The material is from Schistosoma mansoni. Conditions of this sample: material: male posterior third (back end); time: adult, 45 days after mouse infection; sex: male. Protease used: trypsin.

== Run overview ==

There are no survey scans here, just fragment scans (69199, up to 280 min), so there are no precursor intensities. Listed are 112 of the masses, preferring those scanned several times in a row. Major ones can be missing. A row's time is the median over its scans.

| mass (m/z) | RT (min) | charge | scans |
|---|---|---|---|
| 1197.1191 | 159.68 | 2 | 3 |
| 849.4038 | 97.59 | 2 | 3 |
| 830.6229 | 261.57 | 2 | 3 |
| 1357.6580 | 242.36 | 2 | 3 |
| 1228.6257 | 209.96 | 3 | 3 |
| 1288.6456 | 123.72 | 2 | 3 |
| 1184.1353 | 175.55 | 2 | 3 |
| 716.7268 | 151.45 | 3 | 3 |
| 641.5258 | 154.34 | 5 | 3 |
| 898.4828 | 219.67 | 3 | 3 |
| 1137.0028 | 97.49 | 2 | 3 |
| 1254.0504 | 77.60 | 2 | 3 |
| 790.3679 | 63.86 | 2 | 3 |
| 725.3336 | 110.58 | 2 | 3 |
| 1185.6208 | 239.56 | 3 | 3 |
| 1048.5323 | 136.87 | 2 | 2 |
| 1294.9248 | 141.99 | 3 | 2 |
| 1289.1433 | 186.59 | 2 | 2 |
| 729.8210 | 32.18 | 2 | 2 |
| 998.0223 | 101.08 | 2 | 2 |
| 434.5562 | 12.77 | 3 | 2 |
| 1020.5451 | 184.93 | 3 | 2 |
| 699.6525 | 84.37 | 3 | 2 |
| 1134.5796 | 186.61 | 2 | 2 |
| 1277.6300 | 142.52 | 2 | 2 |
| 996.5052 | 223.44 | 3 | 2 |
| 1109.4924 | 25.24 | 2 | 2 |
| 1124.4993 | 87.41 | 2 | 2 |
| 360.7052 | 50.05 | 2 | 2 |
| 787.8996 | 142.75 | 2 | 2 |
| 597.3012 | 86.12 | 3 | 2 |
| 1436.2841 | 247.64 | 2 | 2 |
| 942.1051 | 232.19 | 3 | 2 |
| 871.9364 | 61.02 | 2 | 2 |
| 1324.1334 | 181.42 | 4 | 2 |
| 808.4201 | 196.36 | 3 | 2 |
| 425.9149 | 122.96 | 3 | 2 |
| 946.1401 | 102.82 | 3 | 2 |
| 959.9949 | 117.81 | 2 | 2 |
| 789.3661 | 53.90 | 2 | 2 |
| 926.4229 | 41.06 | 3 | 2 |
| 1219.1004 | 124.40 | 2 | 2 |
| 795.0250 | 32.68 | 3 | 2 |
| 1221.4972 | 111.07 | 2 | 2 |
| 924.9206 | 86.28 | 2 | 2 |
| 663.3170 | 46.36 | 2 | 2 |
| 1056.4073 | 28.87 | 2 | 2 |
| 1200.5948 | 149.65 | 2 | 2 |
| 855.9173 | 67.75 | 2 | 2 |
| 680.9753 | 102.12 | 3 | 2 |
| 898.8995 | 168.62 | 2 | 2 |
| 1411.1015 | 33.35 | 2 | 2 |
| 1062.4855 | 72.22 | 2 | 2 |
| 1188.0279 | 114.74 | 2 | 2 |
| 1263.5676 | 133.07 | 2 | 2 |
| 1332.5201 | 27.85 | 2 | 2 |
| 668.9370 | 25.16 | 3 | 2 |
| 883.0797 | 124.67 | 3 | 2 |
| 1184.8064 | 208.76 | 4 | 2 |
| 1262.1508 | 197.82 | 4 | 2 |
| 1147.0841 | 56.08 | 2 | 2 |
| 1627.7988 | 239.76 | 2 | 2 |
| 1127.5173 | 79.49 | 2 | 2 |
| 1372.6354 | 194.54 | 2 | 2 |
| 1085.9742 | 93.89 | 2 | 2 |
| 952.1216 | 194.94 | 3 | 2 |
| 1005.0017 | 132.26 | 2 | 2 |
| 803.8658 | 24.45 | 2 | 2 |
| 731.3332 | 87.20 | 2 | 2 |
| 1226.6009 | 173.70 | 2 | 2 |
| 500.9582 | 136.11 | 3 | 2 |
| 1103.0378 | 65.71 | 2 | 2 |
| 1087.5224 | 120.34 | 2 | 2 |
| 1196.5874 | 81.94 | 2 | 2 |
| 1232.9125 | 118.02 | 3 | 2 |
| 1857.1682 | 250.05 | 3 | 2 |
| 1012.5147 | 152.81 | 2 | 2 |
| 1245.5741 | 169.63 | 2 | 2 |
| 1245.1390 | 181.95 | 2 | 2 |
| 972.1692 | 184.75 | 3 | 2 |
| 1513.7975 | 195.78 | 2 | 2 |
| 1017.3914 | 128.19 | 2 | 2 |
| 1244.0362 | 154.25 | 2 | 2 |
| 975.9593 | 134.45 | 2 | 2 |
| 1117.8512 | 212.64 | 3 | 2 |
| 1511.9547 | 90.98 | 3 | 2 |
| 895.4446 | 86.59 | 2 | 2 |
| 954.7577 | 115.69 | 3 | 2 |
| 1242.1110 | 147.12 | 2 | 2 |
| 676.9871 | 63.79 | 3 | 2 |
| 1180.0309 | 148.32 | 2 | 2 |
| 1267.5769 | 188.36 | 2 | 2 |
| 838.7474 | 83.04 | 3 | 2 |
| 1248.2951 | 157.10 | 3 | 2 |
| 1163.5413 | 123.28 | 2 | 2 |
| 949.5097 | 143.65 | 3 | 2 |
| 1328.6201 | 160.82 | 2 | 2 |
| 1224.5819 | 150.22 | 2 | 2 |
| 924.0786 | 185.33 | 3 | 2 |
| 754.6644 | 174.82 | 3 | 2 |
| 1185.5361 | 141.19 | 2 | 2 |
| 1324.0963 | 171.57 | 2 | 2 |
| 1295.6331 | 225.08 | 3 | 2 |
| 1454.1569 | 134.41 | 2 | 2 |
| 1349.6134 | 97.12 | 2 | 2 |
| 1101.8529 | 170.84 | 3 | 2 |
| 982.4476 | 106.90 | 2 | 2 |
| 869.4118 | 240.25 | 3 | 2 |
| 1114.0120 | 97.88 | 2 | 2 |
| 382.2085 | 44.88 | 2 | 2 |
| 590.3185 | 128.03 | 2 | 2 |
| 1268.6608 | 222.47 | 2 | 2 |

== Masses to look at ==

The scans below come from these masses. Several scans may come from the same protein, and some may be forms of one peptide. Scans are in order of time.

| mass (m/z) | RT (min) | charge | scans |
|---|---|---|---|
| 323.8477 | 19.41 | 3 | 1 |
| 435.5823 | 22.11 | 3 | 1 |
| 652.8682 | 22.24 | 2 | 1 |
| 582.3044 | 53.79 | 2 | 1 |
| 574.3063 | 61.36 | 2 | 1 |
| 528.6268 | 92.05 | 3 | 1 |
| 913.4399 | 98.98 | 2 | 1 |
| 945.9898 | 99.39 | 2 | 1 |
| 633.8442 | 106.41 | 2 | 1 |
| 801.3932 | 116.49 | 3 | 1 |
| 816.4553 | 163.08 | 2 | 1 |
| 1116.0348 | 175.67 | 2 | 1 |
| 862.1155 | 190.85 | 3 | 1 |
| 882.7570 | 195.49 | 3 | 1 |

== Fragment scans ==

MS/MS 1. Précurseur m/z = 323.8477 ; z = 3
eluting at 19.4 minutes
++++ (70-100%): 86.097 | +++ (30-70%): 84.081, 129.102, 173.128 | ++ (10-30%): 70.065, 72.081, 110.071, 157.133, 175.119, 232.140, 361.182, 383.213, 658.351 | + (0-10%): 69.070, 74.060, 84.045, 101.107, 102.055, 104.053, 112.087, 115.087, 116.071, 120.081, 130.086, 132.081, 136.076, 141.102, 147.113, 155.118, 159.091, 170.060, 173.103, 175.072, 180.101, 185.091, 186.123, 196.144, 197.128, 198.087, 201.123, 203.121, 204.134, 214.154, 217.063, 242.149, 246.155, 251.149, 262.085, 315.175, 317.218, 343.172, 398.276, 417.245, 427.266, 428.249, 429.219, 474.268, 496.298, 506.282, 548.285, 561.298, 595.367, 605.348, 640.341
Assignment: LM(ox)NVIHAR, probability 99%
From: Retinol dehydrogenase 12 (A0A5K4F5X6)
Assigned peaks: 175.12: y_1; 246.16: y_2; 383.21: y_3; 496.30: y_4; 595.37: y_5; 197.13: b_2-CH4SO; 72.08: V immonium; 86.10: L/I immonium; 104.05: M immonium; 110.07: H immonium; 112.09: R-NH3 immonium

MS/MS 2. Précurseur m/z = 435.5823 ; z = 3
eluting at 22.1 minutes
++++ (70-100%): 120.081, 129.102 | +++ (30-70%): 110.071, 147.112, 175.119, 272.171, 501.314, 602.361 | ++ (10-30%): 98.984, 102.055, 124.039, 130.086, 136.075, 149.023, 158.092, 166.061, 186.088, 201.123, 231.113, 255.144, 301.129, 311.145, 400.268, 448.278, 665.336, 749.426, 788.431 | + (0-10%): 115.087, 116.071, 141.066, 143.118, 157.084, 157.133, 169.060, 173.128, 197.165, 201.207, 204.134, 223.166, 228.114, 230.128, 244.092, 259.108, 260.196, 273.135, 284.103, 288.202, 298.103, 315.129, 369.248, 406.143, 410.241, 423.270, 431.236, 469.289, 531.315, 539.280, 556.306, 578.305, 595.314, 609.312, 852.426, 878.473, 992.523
Assignment: KLANEFTTKPR, probability 99%
From: Programmed cell death protein 4 (G4M0A0)
Assigned peaks: 175.12: y_1; 272.17: y_2; 400.27: y_3; 501.31: y_4; 602.36: y_5; 749.43: y_6; 878.47: y_7; 992.52: y_8; 556.31: b_5; 158.09: y_1-NH3; 255.14: y_2-NH3; 410.24: b_4-NH3; 539.28: b_5-NH3; 315.13: ANE internal; 102.06: E immonium; 120.08: F immonium

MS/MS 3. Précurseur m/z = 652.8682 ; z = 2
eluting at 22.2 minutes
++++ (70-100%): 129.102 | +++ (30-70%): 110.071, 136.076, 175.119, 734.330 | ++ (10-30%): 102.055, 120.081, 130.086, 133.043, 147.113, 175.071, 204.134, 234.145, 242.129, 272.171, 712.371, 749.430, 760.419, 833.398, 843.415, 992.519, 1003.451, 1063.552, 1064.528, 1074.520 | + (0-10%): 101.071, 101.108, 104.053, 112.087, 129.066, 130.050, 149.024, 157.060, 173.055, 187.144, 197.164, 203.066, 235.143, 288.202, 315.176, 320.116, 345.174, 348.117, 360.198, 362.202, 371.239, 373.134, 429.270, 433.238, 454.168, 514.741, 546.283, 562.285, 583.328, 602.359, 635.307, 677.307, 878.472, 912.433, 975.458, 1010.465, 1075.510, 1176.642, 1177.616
The same neutral mass as scan 2, in a different charge state and at about the same time. Shared peaks include scan 2's y_1, y_2, y_5, y_6, y_7 and y_8.
Assignment: KLANEFTTKPR, probability 99%
From: Programmed cell death protein 4 (G4M0A0)
Assigned peaks: 175.12: y_1; 272.17: y_2; 602.36: y_5; 749.43: y_6; 878.47: y_7; 992.52: y_8; 1063.55: y_9; 1176.64: y_10; 101.11: a_1; 102.06: E immonium; 112.09: R-NH3 immonium; 120.08: F immonium

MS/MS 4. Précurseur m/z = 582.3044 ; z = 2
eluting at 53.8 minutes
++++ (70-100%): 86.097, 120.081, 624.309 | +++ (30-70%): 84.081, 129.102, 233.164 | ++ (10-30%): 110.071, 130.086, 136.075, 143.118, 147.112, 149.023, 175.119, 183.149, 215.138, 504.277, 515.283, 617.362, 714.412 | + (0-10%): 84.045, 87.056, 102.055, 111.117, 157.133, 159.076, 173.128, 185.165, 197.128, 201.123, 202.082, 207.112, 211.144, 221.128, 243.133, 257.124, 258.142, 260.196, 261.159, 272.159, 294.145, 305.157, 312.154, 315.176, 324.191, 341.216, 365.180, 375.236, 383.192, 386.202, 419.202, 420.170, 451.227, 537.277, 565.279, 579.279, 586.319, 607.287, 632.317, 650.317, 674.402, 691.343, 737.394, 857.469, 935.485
Assignment: EISALAPSTM(ox)K, probability 99%
From: Actin-1 (P53470)
Assigned peaks: 147.11: y_1; 294.15: y_2; 579.28: y_5; 650.32: y_6; 243.13: b_2; 129.10: y_1-H2O; 130.09: y_1-NH3; 515.28: y_5-CH4SO; 586.32: y_6-CH4SO; 857.47: y_9-CH4SO; 312.15: b_3-H2O; 383.19: b_4-H2O; 102.06: a_1; 215.14: a_2; 272.16: ISA internal; 84.05: E-H2O immonium; 84.08: K-NH3 immonium; 86.10: L/I immonium

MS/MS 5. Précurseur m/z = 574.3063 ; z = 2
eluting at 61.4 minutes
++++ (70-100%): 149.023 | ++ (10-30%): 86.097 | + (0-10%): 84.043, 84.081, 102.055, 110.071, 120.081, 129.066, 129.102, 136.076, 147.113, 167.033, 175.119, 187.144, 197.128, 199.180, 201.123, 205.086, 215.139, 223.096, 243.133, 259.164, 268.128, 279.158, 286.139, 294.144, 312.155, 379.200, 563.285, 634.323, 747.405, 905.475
Relative to scan 4, this peptide measures about 16.00 Da lighter. Shared peaks include that scan's b_2 and y_1. Moved by the same mass: scan 4's y_5 to 563.29, y_6 to 634.32.
Assignment: EISALAPSTMK, probability 99%
From: Actin-1 (P53470)
Assigned peaks: 147.11: y_1; 379.20: y_3; 563.29: y_5; 634.32: y_6; 747.41: y_7; 905.48: y_9; 243.13: b_2; 129.10: y_1-H2O; 312.16: b_3-H2O; 102.06: a_1; 215.14: a_2; 268.13: PST-H2O internal; 286.14: PST internal; 84.04: E-H2O immonium; 84.08: K-NH3 immonium; 86.10: L/I immonium

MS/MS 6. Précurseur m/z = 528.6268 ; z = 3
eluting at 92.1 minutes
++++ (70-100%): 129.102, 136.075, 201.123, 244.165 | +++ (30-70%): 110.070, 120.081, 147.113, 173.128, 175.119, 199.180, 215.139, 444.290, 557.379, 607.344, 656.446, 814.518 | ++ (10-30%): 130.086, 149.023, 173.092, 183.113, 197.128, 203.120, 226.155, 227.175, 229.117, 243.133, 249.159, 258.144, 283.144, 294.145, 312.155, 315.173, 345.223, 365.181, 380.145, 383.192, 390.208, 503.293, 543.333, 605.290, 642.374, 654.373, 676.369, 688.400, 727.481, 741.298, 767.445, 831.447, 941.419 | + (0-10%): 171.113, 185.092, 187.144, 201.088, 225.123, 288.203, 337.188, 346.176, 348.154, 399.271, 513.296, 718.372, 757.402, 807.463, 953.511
Assignment: SLKPSYTSLYSLPK, probability 99%
From: Putative lim domain (A0A3Q0KQT0)
Assigned peaks: 147.11: y_1; 244.17: y_2; 444.29: y_4; 607.34: y_5; 807.46: y_7; 201.12: b_2; 513.30: b_5; 676.37: b_6; 129.10: y_1-H2O; 130.09: y_1-NH3; 226.16: y_2-H2O; 183.11: b_2-H2O; 173.13: a_2; 348.15: PSY internal; 136.08: Y immonium

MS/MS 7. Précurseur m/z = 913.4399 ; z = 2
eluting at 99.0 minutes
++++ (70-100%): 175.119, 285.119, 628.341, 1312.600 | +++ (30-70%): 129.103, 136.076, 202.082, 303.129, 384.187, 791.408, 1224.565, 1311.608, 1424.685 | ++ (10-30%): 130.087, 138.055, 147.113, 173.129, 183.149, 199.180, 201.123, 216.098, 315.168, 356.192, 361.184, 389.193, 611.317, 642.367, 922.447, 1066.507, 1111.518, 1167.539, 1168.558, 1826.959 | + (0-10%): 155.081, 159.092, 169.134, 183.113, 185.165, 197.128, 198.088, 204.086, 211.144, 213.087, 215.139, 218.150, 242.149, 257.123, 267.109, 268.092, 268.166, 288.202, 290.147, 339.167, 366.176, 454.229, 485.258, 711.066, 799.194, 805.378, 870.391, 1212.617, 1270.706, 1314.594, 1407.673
Assignment: SNTVLSGGSTMYPGIADR, probability 99%
From: Actin-1 (P53470)
Assigned peaks: 175.12: y_1; 290.15: y_2; 361.18: y_3; 628.34: y_6; 791.41: y_7; 922.45: y_8; 1167.54: y_11; 1224.57: y_12; 1311.61: y_13; 1424.69: y_14; 202.08: b_2; 303.13: b_3; 611.32: y_6-NH3; 1407.67: y_14-NH3; 285.12: b_3-H2O; 384.19: b_4-H2O; 155.08: PG internal; 173.13: TV-CO internal; 183.11: TV-H2O internal; 198.09: NT-H2O internal; 201.12: TV internal; 216.10: NT internal; 242.15: GIA internal; 268.17: PGI internal; 315.17: NTV internal; 454.23: PGIAD internal; 136.08: Y immonium; 1312.60: y_13+i

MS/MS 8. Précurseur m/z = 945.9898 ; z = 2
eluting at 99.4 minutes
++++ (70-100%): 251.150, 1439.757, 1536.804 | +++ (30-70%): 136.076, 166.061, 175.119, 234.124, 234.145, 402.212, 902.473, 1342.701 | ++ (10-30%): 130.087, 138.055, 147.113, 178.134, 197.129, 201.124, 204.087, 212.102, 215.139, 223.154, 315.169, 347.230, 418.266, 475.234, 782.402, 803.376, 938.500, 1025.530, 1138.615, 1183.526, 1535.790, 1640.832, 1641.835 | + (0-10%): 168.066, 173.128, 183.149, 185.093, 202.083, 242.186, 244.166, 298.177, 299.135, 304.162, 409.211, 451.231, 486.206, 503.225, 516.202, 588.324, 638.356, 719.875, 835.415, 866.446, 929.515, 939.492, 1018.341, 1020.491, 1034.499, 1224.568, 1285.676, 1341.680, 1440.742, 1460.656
Assignment: LHPNSGFLSGVGSGYAISK, probability 99%
From: Retinol dehydrogenase 12 (A0A5K4F5X6)
Assigned peaks: 147.11: y_1; 234.15: y_2; 347.23: y_3; 418.27: y_4; 638.36: y_6; 782.40: y_8; 938.50: y_10; 1025.53: y_11; 1138.62: y_12; 1285.68: y_13; 1342.70: y_14; 1640.83: y_17; 251.15: b_2; 866.45: b_8; 130.09: y_1-NH3; 223.15: a_2; 202.08: GSG internal; 299.14: PNS internal; 503.23: PNSGF internal; 136.08: Y immonium; 1641.84: y_17+i

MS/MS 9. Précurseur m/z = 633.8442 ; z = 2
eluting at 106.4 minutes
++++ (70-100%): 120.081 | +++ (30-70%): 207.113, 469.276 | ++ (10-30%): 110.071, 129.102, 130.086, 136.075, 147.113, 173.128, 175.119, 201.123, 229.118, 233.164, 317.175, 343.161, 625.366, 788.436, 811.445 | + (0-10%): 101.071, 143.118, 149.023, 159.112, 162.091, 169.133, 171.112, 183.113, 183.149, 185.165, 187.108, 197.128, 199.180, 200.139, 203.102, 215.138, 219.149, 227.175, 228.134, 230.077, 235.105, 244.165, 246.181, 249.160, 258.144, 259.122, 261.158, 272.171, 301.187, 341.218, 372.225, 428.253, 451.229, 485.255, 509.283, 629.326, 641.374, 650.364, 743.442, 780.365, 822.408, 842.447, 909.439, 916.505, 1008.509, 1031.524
Assignment: LDNIWGVPAGPK, probability 99%
From: Programmed cell death protein 4 (G4M0A0)
Assigned peaks: 147.11: y_1; 244.17: y_2; 301.19: y_3; 372.23: y_4; 469.28: y_5; 625.37: y_7; 811.45: y_8; 229.12: b_2; 343.16: b_3; 129.10: y_1-H2O; 130.09: y_1-NH3; 201.12: a_2
Looks chimeric with: IFVSGDLNTFR (2+), giving 175.12: y_1; 261.16: b_2; 650.36: y_5; 822.41: y_7; 909.44: y_8; 1008.51: y_9

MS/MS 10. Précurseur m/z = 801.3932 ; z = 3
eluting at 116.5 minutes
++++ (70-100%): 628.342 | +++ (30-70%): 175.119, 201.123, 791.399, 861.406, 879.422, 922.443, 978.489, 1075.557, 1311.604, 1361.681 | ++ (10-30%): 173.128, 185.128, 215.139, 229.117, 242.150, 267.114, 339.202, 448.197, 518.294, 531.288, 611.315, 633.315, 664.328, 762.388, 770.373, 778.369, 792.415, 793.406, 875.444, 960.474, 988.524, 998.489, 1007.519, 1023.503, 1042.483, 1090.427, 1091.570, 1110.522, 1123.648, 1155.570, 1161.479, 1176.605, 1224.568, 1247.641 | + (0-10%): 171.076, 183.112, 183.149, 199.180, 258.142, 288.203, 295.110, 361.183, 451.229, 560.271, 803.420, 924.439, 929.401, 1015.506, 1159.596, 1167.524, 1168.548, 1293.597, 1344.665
Against scan 7, the neutral mass is about 576.29 Da heavier. Recurring here: that scan's y_1, y_3, y_6, y_7, y_8, y_12 and y_13. Shifted by that mass: scan 7's b_2 to 778.37 (b_6 here), b_3 to 879.42 (b_7 here).
Assignment: (cam)-KDLYSNTVLSGGSTMYPGIADR, probability 70%; or another sequence or form, probability 30%
From: Actin-1 (P53470), if the peptide is right
Assigned peaks: 175.12: y_1; 361.18: y_3; 531.29: y_5; 628.34: y_6; 791.40: y_7; 922.44: y_8; 1110.52: y_10; 1224.57: y_12; 1311.60: y_13; 664.33: b_5; 778.37: b_6; 879.42: b_7; 978.49: b_8; 1091.57: b_9; 611.32: y_6-NH3; 1293.60: y_13-H2O; 560.27: b_4-NH3; 861.41: b_7-H2O; 960.47: b_8-H2O; 1361.68: b_13-H2O; 173.13: TV-CO internal; 183.11: TV-H2O internal; 185.13: IA internal; 201.12: TV internal; 229.12: DL internal; 242.15: GIA internal; 258.14: LSG internal; 267.11: MY-CO internal; 295.11: MY internal; 339.20: PGIA internal

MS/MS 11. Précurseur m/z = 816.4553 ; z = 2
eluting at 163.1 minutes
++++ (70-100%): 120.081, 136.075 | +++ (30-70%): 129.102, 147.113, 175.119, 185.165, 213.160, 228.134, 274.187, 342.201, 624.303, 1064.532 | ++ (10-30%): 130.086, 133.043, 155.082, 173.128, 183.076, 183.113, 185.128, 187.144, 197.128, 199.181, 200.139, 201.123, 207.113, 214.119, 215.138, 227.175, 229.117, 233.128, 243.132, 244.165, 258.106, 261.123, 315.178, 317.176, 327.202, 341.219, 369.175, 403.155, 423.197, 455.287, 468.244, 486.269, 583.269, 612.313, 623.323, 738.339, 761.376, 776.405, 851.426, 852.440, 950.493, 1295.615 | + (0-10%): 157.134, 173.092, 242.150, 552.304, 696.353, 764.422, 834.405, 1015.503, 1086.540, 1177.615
Assignment: IVELLNVLNSNFEK, probability 99%
From: a variant or close relative of LanC-like protein 3 (A0A3Q0KU77)
Assigned peaks: 147.11: y_1; 624.30: y_5; 738.34: y_6; 851.43: y_7; 950.49: y_8; 1064.53: y_9; 1177.62: y_10; 213.16: b_2; 342.20: b_3; 455.29: b_4; 129.10: y_1-H2O; 130.09: y_1-NH3; 834.41: y_7-NH3; 185.17: a_2; 327.20: LNV internal; 341.22: LLN internal; 120.08: F immonium

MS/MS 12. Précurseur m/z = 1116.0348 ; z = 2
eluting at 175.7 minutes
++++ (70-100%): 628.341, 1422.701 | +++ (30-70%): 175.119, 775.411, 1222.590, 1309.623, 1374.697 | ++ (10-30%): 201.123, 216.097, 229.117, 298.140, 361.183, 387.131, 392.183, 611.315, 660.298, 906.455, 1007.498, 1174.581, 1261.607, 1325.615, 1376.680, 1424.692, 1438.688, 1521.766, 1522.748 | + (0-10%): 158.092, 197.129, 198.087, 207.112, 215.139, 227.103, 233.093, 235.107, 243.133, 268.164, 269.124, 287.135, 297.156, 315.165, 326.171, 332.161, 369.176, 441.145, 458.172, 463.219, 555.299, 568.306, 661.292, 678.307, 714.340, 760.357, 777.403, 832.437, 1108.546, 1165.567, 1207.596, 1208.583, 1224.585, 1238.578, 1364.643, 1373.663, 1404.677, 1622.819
Assignment: unknown

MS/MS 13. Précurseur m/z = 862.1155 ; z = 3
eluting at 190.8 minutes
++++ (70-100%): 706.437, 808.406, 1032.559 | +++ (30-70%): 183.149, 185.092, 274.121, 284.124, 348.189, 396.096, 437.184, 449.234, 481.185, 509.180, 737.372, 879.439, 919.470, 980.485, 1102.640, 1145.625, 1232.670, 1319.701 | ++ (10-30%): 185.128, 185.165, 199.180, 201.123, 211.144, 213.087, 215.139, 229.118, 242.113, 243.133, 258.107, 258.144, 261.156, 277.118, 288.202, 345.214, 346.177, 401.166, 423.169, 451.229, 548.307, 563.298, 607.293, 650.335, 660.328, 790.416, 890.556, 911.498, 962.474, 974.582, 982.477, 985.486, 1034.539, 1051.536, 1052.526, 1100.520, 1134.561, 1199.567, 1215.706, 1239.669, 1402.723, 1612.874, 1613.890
Assignment: unassigned

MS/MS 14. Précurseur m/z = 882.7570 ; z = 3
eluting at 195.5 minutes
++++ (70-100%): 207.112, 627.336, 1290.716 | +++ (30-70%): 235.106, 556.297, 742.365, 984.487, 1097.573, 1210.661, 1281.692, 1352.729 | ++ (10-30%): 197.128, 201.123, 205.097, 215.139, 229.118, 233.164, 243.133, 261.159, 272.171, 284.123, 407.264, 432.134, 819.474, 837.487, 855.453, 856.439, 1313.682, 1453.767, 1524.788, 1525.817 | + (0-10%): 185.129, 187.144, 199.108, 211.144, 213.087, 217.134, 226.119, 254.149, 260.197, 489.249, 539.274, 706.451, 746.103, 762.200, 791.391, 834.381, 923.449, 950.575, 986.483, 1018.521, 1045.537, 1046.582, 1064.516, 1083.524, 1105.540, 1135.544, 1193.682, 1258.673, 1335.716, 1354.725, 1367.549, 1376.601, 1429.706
Assignment: SFIDSNDVDEATAALLELDAPHFR, probability 99%
From: Programmed cell death protein 4 (G4M0A0)
Assigned peaks: 556.30: y_4; 627.34: y_5; 742.37: y_6; 855.45: y_7; 984.49: y_8; 1097.57: y_9; 1210.66: y_10; 1281.69: y_11; 1352.73: y_12; 1453.77: y_13; 1524.79: y_14; 235.11: b_2; 539.27: y_4-NH3; 1335.72: y_12-NH3; 1083.52: y_20-H2O^2; 207.11: a_2; 185.13: AL internal; 201.12: ID-CO internal; 215.14: LE-CO internal; 229.12: ID internal; 233.16: FI-CO internal; 243.13: LE internal; 261.16: FI internal; 284.12: DAP internal; 432.13: DSND internal

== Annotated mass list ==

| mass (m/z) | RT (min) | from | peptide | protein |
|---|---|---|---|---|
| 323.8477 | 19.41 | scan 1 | LM(ox)NVIHAR | Retinol dehydrogenase 12 (A0A5K4F5X6) |
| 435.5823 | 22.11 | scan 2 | KLANEFTTKPR | Programmed cell death protein 4 (G4M0A0) |
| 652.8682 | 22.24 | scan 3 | KLANEFTTKPR | Programmed cell death protein 4 (G4M0A0) |
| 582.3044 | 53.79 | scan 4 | EISALAPSTM(ox)K | Actin-1 (P53470) |
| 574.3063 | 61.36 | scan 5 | EISALAPSTMK | Actin-1 (P53470) |
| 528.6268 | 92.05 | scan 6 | SLKPSYTSLYSLPK | Putative lim domain (A0A3Q0KQT0) |
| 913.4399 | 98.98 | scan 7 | SNTVLSGGSTMYPGIADR | Actin-1 (P53470) |
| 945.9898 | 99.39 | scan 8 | LHPNSGFLSGVGSGYAISK | Retinol dehydrogenase 12 (A0A5K4F5X6) |
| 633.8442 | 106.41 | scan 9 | LDNIWGVPAGPK | Programmed cell death protein 4 (G4M0A0) |
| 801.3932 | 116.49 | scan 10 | (cam)-KDLYSNTVLSGGSTMYPGIADR (uncertain) | Actin-1 (P53470), if the peptide is right |
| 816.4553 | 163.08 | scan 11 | IVELLNVLNSNFEK | a variant or close relative of LanC-like protein 3 (A0A3Q0KU77) |
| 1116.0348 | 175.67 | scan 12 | unknown | - |
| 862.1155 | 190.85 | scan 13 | unknown | - |
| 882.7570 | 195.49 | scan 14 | SFIDSNDVDEATAALLELDAPHFR | Programmed cell death protein 4 (G4M0A0) |

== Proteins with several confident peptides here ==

- Scans 1 and 8: 2 peptides of Retinol dehydrogenase 12 (A0A5K4F5X6). These scans cover residues 205-231 of its 338 residues.
- Scans 2, 3, 9 and 14: 3 peptides of Programmed cell death protein 4 (G4M0A0). These scans cover residues 374-385, 400-423 and 505-515 of its 534 residues.
- Scans 4, 5 and 7: 2 peptides of Actin-1 (P53470). These scans cover residues 296-313 and 317-327 of its 376 residues. Scan 10 may belong here too.